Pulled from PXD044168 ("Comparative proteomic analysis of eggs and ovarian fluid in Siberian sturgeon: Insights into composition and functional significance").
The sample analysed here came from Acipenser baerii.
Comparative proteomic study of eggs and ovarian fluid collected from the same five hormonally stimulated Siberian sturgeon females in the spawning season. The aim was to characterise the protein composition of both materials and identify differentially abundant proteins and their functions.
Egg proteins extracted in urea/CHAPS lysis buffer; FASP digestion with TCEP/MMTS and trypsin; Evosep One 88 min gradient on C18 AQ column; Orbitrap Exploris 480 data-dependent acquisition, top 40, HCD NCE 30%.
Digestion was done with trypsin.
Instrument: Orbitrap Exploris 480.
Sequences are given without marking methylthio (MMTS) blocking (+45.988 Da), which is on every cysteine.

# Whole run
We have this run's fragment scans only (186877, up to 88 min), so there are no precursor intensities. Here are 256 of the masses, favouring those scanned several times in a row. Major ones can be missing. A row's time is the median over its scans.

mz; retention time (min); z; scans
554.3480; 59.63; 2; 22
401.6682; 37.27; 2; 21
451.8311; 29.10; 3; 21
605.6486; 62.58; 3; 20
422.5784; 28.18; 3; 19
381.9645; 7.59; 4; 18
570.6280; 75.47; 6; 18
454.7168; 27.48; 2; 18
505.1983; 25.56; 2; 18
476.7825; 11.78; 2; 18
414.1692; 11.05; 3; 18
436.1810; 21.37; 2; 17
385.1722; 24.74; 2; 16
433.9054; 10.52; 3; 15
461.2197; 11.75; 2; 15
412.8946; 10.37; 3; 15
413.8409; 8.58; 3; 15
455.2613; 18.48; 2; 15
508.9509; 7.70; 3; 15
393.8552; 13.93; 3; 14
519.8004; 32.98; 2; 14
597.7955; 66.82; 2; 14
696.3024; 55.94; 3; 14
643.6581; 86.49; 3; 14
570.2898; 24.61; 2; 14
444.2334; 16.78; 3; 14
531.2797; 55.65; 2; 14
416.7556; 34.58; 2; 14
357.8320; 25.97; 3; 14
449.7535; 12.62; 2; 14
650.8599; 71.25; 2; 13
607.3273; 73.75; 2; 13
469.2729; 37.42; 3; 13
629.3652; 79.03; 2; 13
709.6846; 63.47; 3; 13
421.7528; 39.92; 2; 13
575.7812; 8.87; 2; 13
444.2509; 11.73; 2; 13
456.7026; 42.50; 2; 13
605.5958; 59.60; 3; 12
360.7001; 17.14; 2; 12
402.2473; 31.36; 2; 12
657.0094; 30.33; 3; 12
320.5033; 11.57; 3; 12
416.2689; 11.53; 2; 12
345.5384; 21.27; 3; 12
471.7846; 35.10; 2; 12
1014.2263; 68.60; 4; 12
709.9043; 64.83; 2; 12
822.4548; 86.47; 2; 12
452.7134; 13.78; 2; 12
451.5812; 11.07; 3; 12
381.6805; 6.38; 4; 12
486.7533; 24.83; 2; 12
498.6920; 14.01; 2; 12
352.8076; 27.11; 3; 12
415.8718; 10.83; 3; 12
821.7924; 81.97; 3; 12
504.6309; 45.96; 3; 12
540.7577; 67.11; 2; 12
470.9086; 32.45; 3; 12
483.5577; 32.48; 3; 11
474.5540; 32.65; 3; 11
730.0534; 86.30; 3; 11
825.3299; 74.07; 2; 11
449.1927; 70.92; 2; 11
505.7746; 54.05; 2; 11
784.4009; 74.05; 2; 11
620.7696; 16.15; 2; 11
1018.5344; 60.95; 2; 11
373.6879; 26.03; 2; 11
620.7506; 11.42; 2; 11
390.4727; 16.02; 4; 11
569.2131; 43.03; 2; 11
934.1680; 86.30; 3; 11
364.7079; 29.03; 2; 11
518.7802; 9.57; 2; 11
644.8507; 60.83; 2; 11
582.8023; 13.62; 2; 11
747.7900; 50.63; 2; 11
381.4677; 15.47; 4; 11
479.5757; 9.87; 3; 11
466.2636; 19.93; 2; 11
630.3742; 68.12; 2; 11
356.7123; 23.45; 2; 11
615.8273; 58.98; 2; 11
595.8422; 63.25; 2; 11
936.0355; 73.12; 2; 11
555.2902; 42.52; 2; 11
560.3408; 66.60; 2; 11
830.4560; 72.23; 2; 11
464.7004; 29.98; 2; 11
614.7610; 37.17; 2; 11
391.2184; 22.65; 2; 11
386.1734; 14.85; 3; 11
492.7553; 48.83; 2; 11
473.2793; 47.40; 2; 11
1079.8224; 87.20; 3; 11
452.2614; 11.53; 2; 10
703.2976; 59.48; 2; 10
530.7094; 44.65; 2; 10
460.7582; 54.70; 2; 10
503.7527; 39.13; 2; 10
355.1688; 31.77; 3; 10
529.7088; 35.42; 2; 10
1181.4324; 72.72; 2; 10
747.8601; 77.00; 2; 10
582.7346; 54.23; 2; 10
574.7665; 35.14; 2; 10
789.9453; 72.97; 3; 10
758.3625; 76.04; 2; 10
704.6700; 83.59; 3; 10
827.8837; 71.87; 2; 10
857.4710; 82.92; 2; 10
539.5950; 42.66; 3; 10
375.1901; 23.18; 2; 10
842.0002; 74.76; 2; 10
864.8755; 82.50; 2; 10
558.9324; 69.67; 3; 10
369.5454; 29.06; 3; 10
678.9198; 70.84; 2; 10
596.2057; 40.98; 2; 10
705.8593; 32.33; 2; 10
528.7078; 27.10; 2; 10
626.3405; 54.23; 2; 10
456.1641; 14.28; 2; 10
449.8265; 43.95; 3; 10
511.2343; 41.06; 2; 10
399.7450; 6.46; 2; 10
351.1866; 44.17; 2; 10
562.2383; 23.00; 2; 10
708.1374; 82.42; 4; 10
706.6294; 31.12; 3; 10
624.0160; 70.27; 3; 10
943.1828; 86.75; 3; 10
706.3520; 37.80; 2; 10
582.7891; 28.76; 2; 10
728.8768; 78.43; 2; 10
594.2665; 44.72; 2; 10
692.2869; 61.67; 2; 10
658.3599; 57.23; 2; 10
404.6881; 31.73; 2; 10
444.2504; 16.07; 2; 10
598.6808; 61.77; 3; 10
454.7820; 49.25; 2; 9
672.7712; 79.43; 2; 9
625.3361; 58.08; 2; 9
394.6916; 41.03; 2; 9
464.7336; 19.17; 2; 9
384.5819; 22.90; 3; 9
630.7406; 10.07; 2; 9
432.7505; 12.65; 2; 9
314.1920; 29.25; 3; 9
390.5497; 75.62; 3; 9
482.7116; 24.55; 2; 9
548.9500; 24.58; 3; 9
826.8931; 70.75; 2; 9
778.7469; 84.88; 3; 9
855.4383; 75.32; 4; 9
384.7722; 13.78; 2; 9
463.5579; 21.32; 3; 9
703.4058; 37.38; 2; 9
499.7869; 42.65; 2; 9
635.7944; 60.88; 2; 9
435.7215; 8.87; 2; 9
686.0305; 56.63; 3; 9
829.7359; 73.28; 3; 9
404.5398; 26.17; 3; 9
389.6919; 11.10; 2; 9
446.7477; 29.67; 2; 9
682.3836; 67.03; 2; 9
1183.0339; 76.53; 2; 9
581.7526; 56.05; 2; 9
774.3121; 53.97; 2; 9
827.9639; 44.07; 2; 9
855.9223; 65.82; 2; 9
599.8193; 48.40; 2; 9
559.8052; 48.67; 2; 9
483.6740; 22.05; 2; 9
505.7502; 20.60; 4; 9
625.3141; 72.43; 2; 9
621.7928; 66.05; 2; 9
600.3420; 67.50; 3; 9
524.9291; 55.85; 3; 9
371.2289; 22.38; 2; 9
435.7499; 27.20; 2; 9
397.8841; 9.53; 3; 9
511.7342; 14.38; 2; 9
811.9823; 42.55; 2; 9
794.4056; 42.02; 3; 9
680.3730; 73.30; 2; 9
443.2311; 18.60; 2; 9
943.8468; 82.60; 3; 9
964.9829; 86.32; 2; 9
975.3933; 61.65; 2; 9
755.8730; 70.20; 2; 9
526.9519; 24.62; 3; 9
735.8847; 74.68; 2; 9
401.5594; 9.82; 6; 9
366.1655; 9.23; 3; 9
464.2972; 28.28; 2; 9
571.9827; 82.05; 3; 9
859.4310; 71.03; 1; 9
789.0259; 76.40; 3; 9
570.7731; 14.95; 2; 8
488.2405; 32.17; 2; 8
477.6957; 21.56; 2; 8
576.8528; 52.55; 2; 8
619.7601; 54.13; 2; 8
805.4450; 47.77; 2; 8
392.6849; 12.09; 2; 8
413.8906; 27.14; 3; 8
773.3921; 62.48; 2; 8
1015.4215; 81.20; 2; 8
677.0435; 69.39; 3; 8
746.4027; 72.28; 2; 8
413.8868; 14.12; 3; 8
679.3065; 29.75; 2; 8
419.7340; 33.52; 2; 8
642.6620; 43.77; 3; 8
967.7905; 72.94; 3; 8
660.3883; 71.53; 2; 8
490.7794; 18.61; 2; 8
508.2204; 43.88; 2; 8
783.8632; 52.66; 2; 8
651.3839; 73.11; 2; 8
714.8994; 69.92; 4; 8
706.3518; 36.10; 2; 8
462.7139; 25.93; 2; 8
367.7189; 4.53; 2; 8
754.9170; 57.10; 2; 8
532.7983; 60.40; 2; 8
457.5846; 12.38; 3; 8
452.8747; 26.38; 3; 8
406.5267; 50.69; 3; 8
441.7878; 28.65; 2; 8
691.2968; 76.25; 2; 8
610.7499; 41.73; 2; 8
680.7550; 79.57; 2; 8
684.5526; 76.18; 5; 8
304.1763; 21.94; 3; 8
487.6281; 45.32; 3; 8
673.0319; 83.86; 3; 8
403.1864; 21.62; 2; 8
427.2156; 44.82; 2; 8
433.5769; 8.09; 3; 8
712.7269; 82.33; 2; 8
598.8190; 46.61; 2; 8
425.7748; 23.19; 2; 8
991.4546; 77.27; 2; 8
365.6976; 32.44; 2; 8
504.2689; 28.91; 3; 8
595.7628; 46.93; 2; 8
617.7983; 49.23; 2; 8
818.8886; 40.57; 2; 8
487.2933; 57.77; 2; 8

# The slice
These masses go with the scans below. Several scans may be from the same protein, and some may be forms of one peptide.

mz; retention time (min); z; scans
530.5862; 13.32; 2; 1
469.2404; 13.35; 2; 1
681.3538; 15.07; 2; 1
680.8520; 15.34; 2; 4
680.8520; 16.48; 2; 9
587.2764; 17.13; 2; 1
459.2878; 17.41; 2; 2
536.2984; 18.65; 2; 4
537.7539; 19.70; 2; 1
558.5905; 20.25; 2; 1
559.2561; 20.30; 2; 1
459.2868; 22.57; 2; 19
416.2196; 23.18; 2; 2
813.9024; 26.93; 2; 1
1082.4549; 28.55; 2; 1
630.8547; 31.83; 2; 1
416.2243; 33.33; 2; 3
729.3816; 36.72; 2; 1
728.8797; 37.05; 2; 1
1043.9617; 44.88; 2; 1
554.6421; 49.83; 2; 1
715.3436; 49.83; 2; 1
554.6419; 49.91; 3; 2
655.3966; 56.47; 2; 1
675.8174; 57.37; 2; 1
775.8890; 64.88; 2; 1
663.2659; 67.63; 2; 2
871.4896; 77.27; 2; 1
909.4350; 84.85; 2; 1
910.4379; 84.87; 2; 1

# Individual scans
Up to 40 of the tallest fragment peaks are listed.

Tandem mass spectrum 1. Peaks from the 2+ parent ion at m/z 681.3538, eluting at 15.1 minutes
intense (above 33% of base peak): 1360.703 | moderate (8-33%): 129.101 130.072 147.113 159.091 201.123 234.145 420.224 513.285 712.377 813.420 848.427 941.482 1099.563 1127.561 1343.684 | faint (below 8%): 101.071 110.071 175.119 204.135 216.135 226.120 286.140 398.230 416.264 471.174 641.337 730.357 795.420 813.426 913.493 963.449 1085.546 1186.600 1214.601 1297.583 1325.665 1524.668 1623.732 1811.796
Proposed sequence: RLQDGAATQWSK picked at isotope +1, 0.90
Assignments: 101.071 -> immonium Q, 129.101 -> y1-H2O, 147.113 -> y1, 159.091 -> immonium W, 216.135 -> y2-H2O, 234.145 -> y2, 420.224 -> y3, 513.285 -> b4, 641.337 -> b6, 712.377 -> b7, 795.420 -> b8-H2O, 813.420 -> b8, 848.427 -> y8, 941.482 -> b9, 963.449 -> y9, 1099.563 -> a10, 1127.561 -> b10, 1186.600 -> y11-H2O, 1214.601 -> b11, 1360.703 -> precursor

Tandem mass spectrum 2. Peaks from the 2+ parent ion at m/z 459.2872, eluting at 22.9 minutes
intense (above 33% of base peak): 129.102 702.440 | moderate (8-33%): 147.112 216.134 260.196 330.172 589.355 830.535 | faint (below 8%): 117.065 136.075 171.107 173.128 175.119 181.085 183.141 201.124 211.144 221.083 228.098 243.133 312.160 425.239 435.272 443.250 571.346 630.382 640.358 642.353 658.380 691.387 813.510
Proposed sequence: SKIESILK, 0.85
Assignments: 129.102 -> y1-H2O, 147.112 -> y1, 173.128 -> int SI-CO, 201.124 -> int SI, 216.134 -> b2, 243.133 -> int IE, 260.196 -> y2, 443.250 -> int IESI, 571.346 -> y5-H2O, 589.355 -> y5, 630.382 -> a6, 658.380 -> b6, 702.440 -> y6, 813.510 -> y7-NH3, 830.535 -> y7

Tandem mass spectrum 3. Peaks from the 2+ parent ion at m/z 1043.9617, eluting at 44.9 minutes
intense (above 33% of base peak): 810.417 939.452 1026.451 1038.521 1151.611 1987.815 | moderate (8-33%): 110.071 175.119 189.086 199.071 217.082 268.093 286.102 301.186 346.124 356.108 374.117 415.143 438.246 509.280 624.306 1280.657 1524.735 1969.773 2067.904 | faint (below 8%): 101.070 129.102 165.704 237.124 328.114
Proposed sequence: DTSEEDEELVESVDAHGPK picked at isotope +1, 0.99
Assignments: 110.071 -> immonium H, 129.102 -> y1-H2O, 189.086 -> a2, 199.071 -> b2-H2O, 217.082 -> b2, 286.102 -> b3-H2O, 301.186 -> y3, 328.114 -> int SEE-H2O, 346.124 -> int SEE, 356.108 -> int EED-H2O, 374.117 -> int EED, 415.143 -> b4-H2O, 438.246 -> y4, 509.280 -> y5, 624.306 -> y6, 810.417 -> y8, 939.452 -> y9, 1038.521 -> y10, 1151.611 -> y11, 1280.657 -> y12, 1524.735 -> y14

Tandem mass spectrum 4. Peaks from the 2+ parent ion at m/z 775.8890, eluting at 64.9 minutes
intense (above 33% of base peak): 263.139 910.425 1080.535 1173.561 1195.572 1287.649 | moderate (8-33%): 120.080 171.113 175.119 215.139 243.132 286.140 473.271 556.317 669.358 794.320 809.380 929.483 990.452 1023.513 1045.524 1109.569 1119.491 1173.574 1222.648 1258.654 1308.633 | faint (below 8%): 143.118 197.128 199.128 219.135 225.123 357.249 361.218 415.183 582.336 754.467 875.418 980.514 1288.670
Proposed sequence: ELIDGITGFEDSVR, 0.99
Assignments: 120.080 -> immonium F, 175.119 -> y1, 215.139 -> a2, 225.123 -> b2-H2O, 243.132 -> b2, 286.140 -> int IDG, 361.218 -> y3, 809.380 -> y7, 910.425 -> y8, 1023.513 -> y9, 1080.535 -> y10, 1195.572 -> y11, 1308.633 -> y12

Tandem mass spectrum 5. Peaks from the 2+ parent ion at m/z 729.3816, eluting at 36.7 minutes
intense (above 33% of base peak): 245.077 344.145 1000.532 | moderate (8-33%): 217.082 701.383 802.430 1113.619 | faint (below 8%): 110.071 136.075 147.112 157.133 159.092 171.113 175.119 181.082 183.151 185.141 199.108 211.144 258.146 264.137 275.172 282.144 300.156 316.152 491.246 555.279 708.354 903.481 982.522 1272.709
Proposed sequence: DEVLPTTPISEQK picked at isotope +1, 0.99
Assignments: 147.112 -> y1, 171.113 -> int PT-CO, 183.151 -> int LP-CO, 199.108 -> int PT, 211.144 -> int LP, 217.082 -> a2, 245.077 -> b2, 258.146 -> y2-NH3, 275.172 -> y2, 282.144 -> int PTT-H2O, 300.156 -> int PTT, 316.152 -> a3, 344.145 -> b3, 491.246 -> y4, 555.279 -> int PISEQ, 701.383 -> y6, 802.430 -> y7, 903.481 -> y8, 982.522 -> y9-H2O, 1000.532 -> y9, 1113.619 -> y10

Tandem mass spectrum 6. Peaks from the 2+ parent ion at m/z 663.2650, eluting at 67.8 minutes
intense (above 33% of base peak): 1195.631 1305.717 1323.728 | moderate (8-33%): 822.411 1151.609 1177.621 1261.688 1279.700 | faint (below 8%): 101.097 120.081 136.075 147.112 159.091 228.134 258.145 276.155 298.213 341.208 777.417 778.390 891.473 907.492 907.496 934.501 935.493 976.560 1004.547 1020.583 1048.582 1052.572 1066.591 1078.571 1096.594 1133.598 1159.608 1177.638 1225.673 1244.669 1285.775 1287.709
Proposed sequence: unknown

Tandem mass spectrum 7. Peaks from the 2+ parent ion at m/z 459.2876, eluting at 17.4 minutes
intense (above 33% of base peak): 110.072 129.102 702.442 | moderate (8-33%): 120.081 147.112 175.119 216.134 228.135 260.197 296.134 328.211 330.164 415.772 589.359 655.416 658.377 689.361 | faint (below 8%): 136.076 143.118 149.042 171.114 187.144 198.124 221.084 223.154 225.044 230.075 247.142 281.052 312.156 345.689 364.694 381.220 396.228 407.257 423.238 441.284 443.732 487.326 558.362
Same precursor as scan 2, but 6 min earlier. Recurring here: scan 2's b2, b6, y1, y2, y5 and y6.
Proposed sequence: SKIESILK, 0.85
Assignments: 129.102 -> y1-H2O, 147.112 -> y1, 198.124 -> b2-H2O, 216.134 -> b2, 260.197 -> y2, 312.156 -> int IES-H2O, 330.164 -> int IES, 407.257 -> y7-NH3++, 415.772 -> y7++, 589.359 -> y5, 658.377 -> b6, 702.442 -> y6

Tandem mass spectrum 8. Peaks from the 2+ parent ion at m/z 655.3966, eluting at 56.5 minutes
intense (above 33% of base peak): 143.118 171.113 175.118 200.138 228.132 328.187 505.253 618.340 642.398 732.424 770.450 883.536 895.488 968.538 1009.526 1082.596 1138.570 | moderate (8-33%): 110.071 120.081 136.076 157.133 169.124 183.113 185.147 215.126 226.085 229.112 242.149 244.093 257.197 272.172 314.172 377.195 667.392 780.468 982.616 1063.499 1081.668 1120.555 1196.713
Proposed sequence: IDVVLQTGLVPR, 0.99
Assignments: 175.118 -> y1, 272.172 -> y2, 314.172 -> int DVV, 328.187 -> b3, 642.398 -> y6, 770.450 -> y7, 883.536 -> y8, 982.616 -> y9, 1081.668 -> y10, 1196.713 -> y11

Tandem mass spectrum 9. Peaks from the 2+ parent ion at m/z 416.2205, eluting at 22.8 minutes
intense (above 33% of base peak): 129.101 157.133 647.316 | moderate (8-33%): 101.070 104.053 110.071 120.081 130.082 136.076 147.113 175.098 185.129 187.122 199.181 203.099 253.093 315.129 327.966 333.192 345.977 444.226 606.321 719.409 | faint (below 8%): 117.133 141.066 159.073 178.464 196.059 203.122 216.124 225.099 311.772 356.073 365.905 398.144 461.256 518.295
Proposed sequence: ALGEQWK, 0.75
Assignments: 101.070 -> immonium Q, 129.101 -> y1-H2O, 147.113 -> y1, 157.133 -> a2, 185.129 -> b2, 315.129 -> int GEQ, 333.192 -> y2, 444.226 -> y3-NH3, 461.256 -> y3, 647.316 -> y5

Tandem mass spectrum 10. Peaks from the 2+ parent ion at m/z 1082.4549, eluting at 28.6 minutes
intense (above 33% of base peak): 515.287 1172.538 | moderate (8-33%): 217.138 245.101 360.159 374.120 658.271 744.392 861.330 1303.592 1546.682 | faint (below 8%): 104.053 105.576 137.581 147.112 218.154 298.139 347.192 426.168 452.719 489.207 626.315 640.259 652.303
Proposed sequence: MLDEEGGEMPSEDTQPAEAK, 0.99
Assignments: 104.053 -> immonium M, 147.112 -> y1, 217.138 -> a2, 218.154 -> y2, 298.139 -> int PAE, 347.192 -> y3, 360.159 -> b3, 374.120 -> int DEE, 489.207 -> b4, 515.287 -> y5, 626.315 -> y6-NH3, 652.303 -> y12++, 658.271 -> int PSEDTQ, 744.392 -> y7, 861.330 -> b8, 1172.538 -> y11, 1303.592 -> y12, 1546.682 -> y15

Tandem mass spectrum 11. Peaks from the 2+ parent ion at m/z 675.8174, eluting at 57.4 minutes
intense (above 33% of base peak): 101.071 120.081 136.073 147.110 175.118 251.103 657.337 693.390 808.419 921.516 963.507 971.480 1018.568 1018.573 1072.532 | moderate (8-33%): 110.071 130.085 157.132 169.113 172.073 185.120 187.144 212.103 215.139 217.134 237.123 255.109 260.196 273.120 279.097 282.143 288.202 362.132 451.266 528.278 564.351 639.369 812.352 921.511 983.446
Proposed sequence: DYTYDELLYR, 0.98
Assignments: 136.073 -> immonium Y, 175.118 -> y1, 251.103 -> a2, 279.097 -> b2, 362.132 -> b3-H2O, 451.266 -> y3, 564.351 -> y4, 693.390 -> y5, 808.419 -> y6, 971.480 -> y7, 1072.532 -> y8

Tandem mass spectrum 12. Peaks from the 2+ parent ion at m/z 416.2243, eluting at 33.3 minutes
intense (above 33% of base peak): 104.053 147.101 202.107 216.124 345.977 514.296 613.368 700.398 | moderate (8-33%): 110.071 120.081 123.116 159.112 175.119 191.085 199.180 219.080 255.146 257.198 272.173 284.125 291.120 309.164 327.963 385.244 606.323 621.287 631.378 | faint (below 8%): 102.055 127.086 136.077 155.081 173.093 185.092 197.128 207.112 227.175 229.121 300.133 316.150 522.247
Proposed sequence: MSVELPR, 0.99
Assignments: 102.055 -> immonium E, 104.053 -> immonium M, 175.119 -> y1, 191.085 -> a2, 219.080 -> b2, 229.121 -> int VE, 255.146 -> y2-NH3, 272.173 -> y2, 316.150 -> int SVE, 514.296 -> y4, 613.368 -> y5, 700.398 -> y6

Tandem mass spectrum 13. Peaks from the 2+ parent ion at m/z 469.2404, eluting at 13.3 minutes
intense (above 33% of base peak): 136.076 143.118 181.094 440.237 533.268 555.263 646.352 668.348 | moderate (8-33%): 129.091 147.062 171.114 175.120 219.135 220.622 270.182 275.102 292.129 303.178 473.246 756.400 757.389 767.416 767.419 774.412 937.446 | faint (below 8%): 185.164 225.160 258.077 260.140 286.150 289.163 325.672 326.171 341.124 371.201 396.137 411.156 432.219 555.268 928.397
Proposed sequence: YQITEQR, 0.99
Assignments: 136.076 -> immonium Y, 175.120 -> y1, 275.102 -> b2-NH3, 286.150 -> y2-NH3, 292.129 -> b2, 303.178 -> y2, 432.219 -> y3, 533.268 -> y4, 646.352 -> y5, 756.400 -> y6-H2O, 757.389 -> y6-NH3, 774.412 -> y6
Probably co-isolated: GLVLDHGAR, charge 2, m/z 469.26; its peaks: 171.114 -> b2, 270.182 -> b3, 440.237 -> y4, 555.263 -> y5, 668.348 -> y6, 767.416 -> y7

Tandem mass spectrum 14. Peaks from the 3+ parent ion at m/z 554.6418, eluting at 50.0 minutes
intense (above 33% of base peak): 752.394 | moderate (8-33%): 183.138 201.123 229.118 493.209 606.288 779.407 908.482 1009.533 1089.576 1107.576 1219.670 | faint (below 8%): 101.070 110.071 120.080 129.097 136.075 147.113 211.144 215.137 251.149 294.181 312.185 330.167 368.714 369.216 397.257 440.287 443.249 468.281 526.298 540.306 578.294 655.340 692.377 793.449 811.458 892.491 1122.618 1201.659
Proposed sequence: LDITPLTGVPEEHIK, 0.99
Assignments: 110.071 -> immonium H, 147.113 -> y1, 201.123 -> a2, 211.144 -> int PL, 215.137 -> int IT, 229.118 -> b2, 251.149 -> int HI, 330.167 -> int DIT, 369.216 -> int PLTG, 397.257 -> y3, 443.249 -> b4, 468.281 -> int PLTGV, 526.298 -> y4, 540.306 -> b5, 606.288 -> int PEEHI, 655.340 -> y5, 752.394 -> y6, 793.449 -> b8-H2O, 811.458 -> b8, 908.482 -> y8, 1009.533 -> y9, 1122.618 -> y10, 1201.659 -> y11-H2O, 1219.670 -> y11

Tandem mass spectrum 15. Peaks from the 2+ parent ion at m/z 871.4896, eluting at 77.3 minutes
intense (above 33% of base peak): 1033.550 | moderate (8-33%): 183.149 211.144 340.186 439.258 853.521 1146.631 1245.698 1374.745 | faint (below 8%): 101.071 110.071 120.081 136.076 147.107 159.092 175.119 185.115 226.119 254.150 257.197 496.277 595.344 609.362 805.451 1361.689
Proposed sequence: GVPIEVIPMAYVPVTR picked at isotope +1, 0.90
Assignments: 136.076 -> immonium Y, 175.119 -> y1, 183.149 -> int PI-CO, 211.144 -> int PI, 254.150 -> b3, 340.186 -> int PIE, 496.277 -> b5, 595.344 -> b6, 805.451 -> y7, 1033.550 -> y9, 1146.631 -> y10, 1245.698 -> y11, 1374.745 -> y12

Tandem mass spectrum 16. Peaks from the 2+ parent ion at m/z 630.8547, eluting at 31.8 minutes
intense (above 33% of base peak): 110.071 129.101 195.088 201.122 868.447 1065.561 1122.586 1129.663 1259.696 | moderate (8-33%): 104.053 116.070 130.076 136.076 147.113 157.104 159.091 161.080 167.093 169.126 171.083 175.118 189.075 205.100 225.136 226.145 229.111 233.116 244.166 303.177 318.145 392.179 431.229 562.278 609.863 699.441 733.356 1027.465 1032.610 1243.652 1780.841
Proposed sequence: MPYGIVEVKPK, 0.99
Assignments: 104.053 -> immonium M, 129.101 -> y1-H2O, 136.076 -> immonium Y, 147.113 -> y1, 244.166 -> y2, 699.441 -> y6, 1032.610 -> y9, 1129.663 -> y10

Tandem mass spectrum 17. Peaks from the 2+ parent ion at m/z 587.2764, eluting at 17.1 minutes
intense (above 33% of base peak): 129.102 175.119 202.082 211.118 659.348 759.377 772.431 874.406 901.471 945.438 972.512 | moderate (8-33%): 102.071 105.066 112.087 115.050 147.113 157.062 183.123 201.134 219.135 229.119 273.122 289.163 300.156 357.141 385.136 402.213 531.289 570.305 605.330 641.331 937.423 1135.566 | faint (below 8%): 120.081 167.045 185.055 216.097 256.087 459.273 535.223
Proposed sequence: (+42.01)-SVADGNENAVR, 0.75
Assignments: 112.087 -> immonium R-NH3, 175.119 -> y1, 229.119 -> b2, 300.156 -> b3, 459.273 -> y4, 570.305 -> y5-H2O, 759.377 -> y7, 874.406 -> y8, 945.438 -> y9

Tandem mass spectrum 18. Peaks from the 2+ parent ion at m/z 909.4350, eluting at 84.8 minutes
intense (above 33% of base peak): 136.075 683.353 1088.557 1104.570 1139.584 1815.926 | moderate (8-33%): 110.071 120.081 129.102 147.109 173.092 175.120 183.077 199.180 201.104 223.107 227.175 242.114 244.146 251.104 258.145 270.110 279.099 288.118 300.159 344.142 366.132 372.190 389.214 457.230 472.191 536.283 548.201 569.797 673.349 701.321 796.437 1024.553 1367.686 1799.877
Proposed sequence: EASYDLDDLIFFNQK, 0.99
Assignments: 120.081 -> immonium F, 129.102 -> y1-H2O, 136.075 -> immonium Y, 173.092 -> a2, 183.077 -> b2-H2O, 199.180 -> int LI-CO, 223.107 -> int SY-CO, 227.175 -> int LI, 251.104 -> int SY, 258.145 -> y2-NH3, 270.110 -> b3-H2O, 279.099 -> int YD, 288.118 -> b3, 366.132 -> int SYD, 372.190 -> y3-NH3, 389.214 -> y3, 457.230 -> int LDDL, 536.283 -> y4, 548.201 -> b5-H2O, 683.353 -> y5, 796.437 -> y6, 1024.553 -> y8, 1139.584 -> y9, 1367.686 -> y11

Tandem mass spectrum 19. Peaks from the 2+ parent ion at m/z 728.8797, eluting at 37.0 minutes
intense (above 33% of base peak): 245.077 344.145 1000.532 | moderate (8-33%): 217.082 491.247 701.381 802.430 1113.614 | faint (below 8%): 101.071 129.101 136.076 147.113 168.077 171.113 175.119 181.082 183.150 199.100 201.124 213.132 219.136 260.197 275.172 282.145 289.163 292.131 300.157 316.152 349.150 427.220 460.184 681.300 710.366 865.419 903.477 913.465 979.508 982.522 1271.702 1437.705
Proposed sequence: DEVLPTTPISEQK, 0.99
Assignments: 101.071 -> immonium Q, 129.101 -> y1-H2O, 147.113 -> y1, 201.124 -> int IS, 217.082 -> a2, 245.077 -> b2, 275.172 -> y2, 282.145 -> int PTT-H2O, 300.157 -> int PTT, 316.152 -> a3, 344.145 -> b3, 427.220 -> int PISE, 491.247 -> y4, 701.381 -> y6, 802.430 -> y7, 903.477 -> y8, 982.522 -> y9-H2O, 1000.532 -> y9, 1113.614 -> y10

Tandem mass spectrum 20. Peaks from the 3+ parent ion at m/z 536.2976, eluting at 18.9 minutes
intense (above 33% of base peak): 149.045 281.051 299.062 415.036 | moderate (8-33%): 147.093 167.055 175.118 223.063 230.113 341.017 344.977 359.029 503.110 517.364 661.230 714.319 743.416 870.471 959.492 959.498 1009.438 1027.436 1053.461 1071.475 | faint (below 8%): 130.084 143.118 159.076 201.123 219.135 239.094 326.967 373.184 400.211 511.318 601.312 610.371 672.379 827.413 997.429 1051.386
Proposed sequence: unknown

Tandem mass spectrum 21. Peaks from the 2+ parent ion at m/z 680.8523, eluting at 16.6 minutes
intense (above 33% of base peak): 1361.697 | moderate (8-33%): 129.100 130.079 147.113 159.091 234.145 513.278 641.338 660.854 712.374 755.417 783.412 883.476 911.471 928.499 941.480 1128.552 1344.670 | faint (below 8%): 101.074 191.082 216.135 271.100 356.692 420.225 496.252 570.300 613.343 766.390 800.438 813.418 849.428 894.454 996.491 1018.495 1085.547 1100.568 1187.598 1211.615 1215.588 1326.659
Proposed sequence: RLQDGAATQWSK, 0.90
Assignments: 147.113 -> y1, 159.091 -> immonium W, 216.135 -> y2-H2O, 234.145 -> y2, 356.692 -> b7++, 420.225 -> y3, 496.252 -> b4-NH3, 513.278 -> b4, 570.300 -> b5, 613.343 -> a6, 641.338 -> b6, 712.374 -> b7, 813.418 -> b8, 941.480 -> b9

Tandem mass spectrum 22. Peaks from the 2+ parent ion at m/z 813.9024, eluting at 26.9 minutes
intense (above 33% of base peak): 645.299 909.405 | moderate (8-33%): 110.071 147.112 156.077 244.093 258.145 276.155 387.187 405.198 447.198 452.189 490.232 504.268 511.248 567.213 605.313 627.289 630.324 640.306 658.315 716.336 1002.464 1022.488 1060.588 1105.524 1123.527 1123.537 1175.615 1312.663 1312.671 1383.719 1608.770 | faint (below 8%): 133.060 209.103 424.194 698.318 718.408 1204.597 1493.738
Proposed sequence: DQAHDTQLITVEEK, 0.99
Assignments: 110.071 -> immonium H, 147.112 -> y1, 209.103 -> int AH, 244.093 -> b2, 258.145 -> y2-H2O, 276.155 -> y2, 387.187 -> y3-H2O, 405.198 -> y3, 424.194 -> a4, 452.189 -> b4, 504.268 -> y4, 567.213 -> b5, 605.313 -> y5, 909.405 -> b8, 1022.488 -> b9, 1060.588 -> y9, 1105.524 -> b10-H2O, 1123.537 -> b10, 1175.615 -> y10, 1204.597 -> b11-H2O, 1312.671 -> y11, 1383.719 -> y12

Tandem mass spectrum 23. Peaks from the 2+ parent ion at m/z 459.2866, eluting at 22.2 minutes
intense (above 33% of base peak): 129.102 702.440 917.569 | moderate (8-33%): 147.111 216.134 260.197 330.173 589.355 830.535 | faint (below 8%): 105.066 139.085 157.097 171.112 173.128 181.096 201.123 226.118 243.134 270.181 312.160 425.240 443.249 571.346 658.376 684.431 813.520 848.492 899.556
Same precursor as scan 2. The peaks in common include that scan's b2, b6, y1, y2, y5, y6 and y7.
Proposed sequence: SKIESILK, 0.90
Assignments: 129.102 -> y1-H2O, 147.111 -> y1, 173.128 -> int SI-CO, 201.123 -> int SI, 216.134 -> b2, 243.134 -> int IE, 260.197 -> y2, 443.249 -> int IESI, 571.346 -> y5-H2O, 589.355 -> y5, 658.376 -> b6, 684.431 -> y6-H2O, 702.440 -> y6, 830.535 -> y7, 917.569 -> precursor

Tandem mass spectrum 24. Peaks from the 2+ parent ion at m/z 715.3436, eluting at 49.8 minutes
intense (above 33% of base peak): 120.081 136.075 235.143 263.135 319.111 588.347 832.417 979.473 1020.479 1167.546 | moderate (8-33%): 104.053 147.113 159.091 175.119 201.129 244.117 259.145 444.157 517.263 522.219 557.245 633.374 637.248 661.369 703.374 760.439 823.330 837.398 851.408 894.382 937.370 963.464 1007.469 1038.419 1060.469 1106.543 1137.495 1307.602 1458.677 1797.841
Proposed sequence: VYFGMEDGTVGVR, 0.99
Assignments: 104.053 -> immonium M, 120.081 -> immonium F, 136.075 -> immonium Y, 175.119 -> y1, 235.143 -> a2, 588.347 -> y6, 703.374 -> y7, 832.417 -> y8, 963.464 -> y9, 1020.479 -> y10, 1167.546 -> y11

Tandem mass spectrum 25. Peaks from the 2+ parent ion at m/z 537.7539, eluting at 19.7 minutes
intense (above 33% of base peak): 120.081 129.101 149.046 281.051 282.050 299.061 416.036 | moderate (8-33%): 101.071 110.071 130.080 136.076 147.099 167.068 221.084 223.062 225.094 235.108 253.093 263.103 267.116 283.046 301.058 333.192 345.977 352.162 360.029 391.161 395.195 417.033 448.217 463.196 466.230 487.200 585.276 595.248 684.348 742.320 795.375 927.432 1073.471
Proposed sequence: FDQVHDWK, 0.99
Assignments: 101.071 -> immonium Q, 110.071 -> immonium H, 120.081 -> immonium F, 129.101 -> y1-H2O, 235.108 -> a2, 263.103 -> b2, 333.192 -> y2, 352.162 -> int VHD, 391.161 -> b3, 448.217 -> y3, 585.276 -> y4, 684.348 -> y5, 742.320 -> b6, 795.375 -> y6-NH3, 927.432 -> y7

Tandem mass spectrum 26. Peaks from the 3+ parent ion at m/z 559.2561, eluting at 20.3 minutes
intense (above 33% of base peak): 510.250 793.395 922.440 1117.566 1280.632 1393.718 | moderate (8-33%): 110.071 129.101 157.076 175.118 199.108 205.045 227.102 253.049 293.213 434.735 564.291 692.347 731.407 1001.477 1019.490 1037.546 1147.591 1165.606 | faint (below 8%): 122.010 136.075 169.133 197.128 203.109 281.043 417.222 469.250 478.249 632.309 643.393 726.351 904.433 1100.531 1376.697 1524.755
Proposed sequence: CMIDQTHEERPIR picked at isotope +2, 0.99
Assignments: 110.071 -> immonium H, 122.010 -> a1, 175.118 -> y1, 253.049 -> a2, 281.043 -> b2, 632.309 -> y10-NH3++, 1037.546 -> y8, 1147.591 -> y9-H2O, 1165.606 -> y9, 1280.632 -> y10, 1376.697 -> y11-NH3, 1393.718 -> y11, 1524.755 -> y12

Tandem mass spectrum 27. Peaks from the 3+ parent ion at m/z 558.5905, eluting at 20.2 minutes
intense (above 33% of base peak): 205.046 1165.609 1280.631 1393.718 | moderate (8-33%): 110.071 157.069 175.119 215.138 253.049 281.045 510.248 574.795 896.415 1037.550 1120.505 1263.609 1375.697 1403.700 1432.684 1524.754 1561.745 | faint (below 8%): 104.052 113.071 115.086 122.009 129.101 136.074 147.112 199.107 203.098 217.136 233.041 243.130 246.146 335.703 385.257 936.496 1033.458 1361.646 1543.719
Proposed sequence: CMIDQTHEERPIR, 0.99
Assignments: 104.052 -> immonium M, 110.071 -> immonium H, 122.009 -> a1, 175.119 -> y1, 253.049 -> a2, 281.045 -> b2, 335.703 -> y5++, 385.257 -> y3, 574.795 -> y9-NH3++, 936.496 -> y7, 1037.550 -> y8, 1165.609 -> y9, 1263.609 -> y10-NH3, 1280.631 -> y10, 1375.697 -> y11-H2O, 1393.718 -> y11, 1524.754 -> y12
Probably co-isolated: IEALQSHENESVYR, charge 3, m/z 558.94; its peaks: 896.415 -> y7, 1120.505 -> y9, 1361.646 -> y11, 1432.684 -> y12

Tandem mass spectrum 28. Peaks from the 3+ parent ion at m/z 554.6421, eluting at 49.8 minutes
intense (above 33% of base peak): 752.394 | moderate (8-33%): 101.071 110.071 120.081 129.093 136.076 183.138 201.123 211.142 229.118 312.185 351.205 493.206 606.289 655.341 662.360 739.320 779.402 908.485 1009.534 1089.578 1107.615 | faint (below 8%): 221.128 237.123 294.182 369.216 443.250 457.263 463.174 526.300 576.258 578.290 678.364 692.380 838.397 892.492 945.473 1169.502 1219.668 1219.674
Same precursor as scan 14 and at about the same time. Shared peaks include scan 14's b2, b4, y4, y5, y6, y8, y9 and y11.
Proposed sequence: LDITPLTGVPEEHIK, 0.99
Assignments: 110.071 -> immonium H, 201.123 -> a2, 211.142 -> int PL, 229.118 -> b2, 369.216 -> int PLTG, 443.250 -> b4, 493.206 -> int PEEH, 526.300 -> y4, 606.289 -> int PEEHI, 655.341 -> y5, 752.394 -> y6, 908.485 -> y8, 1009.534 -> y9, 1219.668 -> y11

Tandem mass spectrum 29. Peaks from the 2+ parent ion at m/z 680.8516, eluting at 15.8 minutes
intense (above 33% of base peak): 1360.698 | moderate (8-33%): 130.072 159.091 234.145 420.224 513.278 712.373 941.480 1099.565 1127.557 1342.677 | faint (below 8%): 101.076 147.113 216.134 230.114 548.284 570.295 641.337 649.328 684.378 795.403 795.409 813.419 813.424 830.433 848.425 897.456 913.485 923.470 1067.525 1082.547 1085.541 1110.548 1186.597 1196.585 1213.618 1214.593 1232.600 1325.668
Same precursor as scan 21. The peaks in common include that scan's b5, b6, b7, b8, b9, y1, y2 and y3.
Proposed sequence: RLQDGAATQWSK, 0.90
Assignments: 147.113 -> y1, 159.091 -> immonium W, 216.134 -> y2-H2O, 230.114 -> int TQ, 234.145 -> y2, 420.224 -> y3, 513.278 -> b4, 548.284 -> y4, 570.295 -> b5, 641.337 -> b6, 649.328 -> y5, 684.378 -> a7, 712.373 -> b7, 795.409 -> b8-H2O, 813.419 -> b8, 848.425 -> y8, 913.485 -> a9, 923.470 -> b9-H2O, 941.480 -> b9, 1099.565 -> a10, 1127.557 -> b10, 1186.597 -> a11, 1196.585 -> b11-H2O, 1214.593 -> b11, 1360.698 -> precursor

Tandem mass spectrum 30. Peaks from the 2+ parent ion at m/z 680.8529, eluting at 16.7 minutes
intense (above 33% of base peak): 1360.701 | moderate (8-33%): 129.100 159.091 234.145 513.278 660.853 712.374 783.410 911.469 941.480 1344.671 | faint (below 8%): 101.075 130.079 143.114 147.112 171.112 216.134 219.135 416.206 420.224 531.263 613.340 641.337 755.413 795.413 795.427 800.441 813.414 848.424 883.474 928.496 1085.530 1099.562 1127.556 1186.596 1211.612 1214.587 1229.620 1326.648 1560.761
The same precursor as scan 21 and at about the same time. The peaks in common include scan 21's b4, b6, b7, b8, b9, y1, y2 and y3.
Proposed sequence: RLQDGAATQWSK, 0.90
Assignments: 147.112 -> y1, 159.091 -> immonium W, 216.134 -> y2-H2O, 234.145 -> y2, 416.206 -> y8-NH3++, 420.224 -> y3, 513.278 -> b4, 613.340 -> a6, 641.337 -> b6, 712.374 -> b7, 795.413 -> b8-H2O, 813.414 -> b8, 848.424 -> y8, 941.480 -> b9, 1099.562 -> a10, 1127.556 -> b10, 1186.596 -> a11, 1214.587 -> b11, 1360.701 -> precursor

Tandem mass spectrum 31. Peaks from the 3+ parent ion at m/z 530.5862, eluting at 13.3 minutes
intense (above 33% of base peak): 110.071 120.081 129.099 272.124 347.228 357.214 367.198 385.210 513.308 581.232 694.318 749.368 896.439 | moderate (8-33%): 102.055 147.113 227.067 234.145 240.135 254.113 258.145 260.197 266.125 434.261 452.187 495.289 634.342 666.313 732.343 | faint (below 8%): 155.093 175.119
Proposed sequence: HQEGEIFDTEKEK, 0.98
Assignments: 102.055 -> immonium E, 110.071 -> immonium H, 120.081 -> immonium F, 147.113 -> y1, 258.145 -> y2-H2O, 266.125 -> b2, 452.187 -> b4, 581.232 -> b5, 634.342 -> y5, 694.318 -> b6, 732.343 -> y6-NH3, 749.368 -> y6, 896.439 -> y7

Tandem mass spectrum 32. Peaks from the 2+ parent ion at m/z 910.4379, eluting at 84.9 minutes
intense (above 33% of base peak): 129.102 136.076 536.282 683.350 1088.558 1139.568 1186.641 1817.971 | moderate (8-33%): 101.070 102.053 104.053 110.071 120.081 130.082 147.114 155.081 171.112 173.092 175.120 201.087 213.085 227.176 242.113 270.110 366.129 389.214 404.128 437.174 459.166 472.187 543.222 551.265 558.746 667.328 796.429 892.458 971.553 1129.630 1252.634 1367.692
Proposed sequence: EASYDLDDLIFFNQK picked at isotope +2, 0.99
Assignments: 101.070 -> immonium Q, 120.081 -> immonium F, 129.102 -> y1-H2O, 136.076 -> immonium Y, 147.114 -> y1, 173.092 -> a2, 201.087 -> b2, 270.110 -> b3-H2O, 366.129 -> int SYD, 389.214 -> y3, 536.282 -> y4, 683.350 -> y5, 796.429 -> y6, 1139.568 -> y9, 1252.634 -> y10, 1367.692 -> y11

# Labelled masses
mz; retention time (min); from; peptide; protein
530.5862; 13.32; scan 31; HQEGEIFDTEKEK; RPL6
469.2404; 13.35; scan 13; YQITEQR; RPL6
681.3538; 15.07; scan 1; RLQDGAATQWSK picked at isotope +1; Vitellogenin-like (A0AAD8G1Q3)
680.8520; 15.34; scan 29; RLQDGAATQWSK; Vitellogenin-like (A0AAD8G1Q3)
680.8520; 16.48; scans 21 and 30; RLQDGAATQWSK; Vitellogenin-like (A0AAD8G1Q3)
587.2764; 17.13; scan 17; (+42.01)-SVADGNENAVR (uncertain); Importin subunit alpha (A0A662YW14), if the peptide is right
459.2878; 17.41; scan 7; SKIESILK; Vitellogenin-like (A0AAD8G1Q3)
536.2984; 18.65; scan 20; unknown; -
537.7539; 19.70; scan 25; FDQVHDWK; RPIA
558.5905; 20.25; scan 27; CMIDQTHEERPIR; Eukaryotic translation initiation factor 3 subunit K (A0A444UHN5)
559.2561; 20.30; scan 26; CMIDQTHEERPIR picked at isotope +2; Eukaryotic translation initiation factor 3 subunit K (A0A444UHN5)
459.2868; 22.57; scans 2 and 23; SKIESILK; Vitellogenin-like (A0AAD8G1Q3)
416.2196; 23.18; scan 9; ALGEQWK (uncertain); RPIA, if the peptide is right
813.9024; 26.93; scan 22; DQAHDTQLITVEEK; NDUFS4
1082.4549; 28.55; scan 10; MLDEEGGEMPSEDTQPAEAK; EIF2S2
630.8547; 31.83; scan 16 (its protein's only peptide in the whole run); MPYGIVEVKPK; NDUFB6 (rests on one peptide)
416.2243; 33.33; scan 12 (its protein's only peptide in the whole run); MSVELPR; FCGBP (rests on one peptide)
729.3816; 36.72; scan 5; DEVLPTTPISEQK picked at isotope +1; rps3
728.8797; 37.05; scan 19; DEVLPTTPISEQK; rps3
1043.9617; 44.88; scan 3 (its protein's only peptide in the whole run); DTSEEDEELVESVDAHGPK picked at isotope +1; 26S proteasome non-ATPase regulatory subunit 1 (A0A444U653) (rests on one peptide)
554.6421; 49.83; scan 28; LDITPLTGVPEEHIK; NDUFS4
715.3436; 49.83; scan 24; VYFGMEDGTVGVR; RPIA
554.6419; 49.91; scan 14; LDITPLTGVPEEHIK; NDUFS4
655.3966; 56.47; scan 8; IDVVLQTGLVPR; Importin subunit alpha (A0A662YW14)
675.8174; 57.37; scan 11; DYTYDELLYR; EIF2S2
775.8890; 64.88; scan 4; ELIDGITGFEDSVR; Eukaryotic translation initiation factor 3 subunit K (A0A444UHN5)
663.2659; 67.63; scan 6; unknown; -
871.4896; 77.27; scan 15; GVPIEVIPMAYVPVTR picked at isotope +1; RPIA
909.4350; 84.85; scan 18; EASYDLDDLIFFNQK; EIF2S2
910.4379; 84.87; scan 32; EASYDLDDLIFFNQK picked at isotope +2; EIF2S2

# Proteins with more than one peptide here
- Scans 1, 2, 7, 21, 23, 29 and 30: 2 peptides of Vitellogenin-like (AOXY_G13922, A0AAD8G1Q3, Acipenser oxyrinchus). These scans cover residues 703-710 and 769-780 of its 1749 residues.
- Scans 4, 26 and 27: 2 peptides of Eukaryotic translation initiation factor 3 subunit K (EOD39_13822, A0A444UHN5, Acipenser ruthenus). These scans cover residues 55-67 and 93-106 of its 143 residues.
- Scans 10, 11, 18 and 32: 3 peptides of Eukaryotic translation initiation factor 2 subunit 2 (EIF2S2, A0AAD8FYB8, Acipenser oxyrinchus). These scans cover residues 24-43, 65-79 and 176-185 of its 336 residues.
- Scans 13 and 31: 2 peptides of Large ribosomal subunit protein eL6 (RPL6, A0AAD8D085, Acipenser oxyrinchus). These scans cover residues 195-214 of its 257 residues.
- Scans 14, 22 and 28: 2 peptides of NADH dehydrogenase [ubiquinone] iron-sulfur protein 4, mitochondrial (NDUFS4, A0AAD8CG33, Acipenser oxyrinchus). These scans cover residues 40-68 of its 170 residues.
- Scans 15, 24 and 25: 3 peptides of Ribose-5-phosphate isomerase (RPIA, A0AAD8LUQ9, Acipenser oxyrinchus). These scans cover residues 185-200, 235-242 and 267-279 of its 284 residues. Scan 9 may belong here too.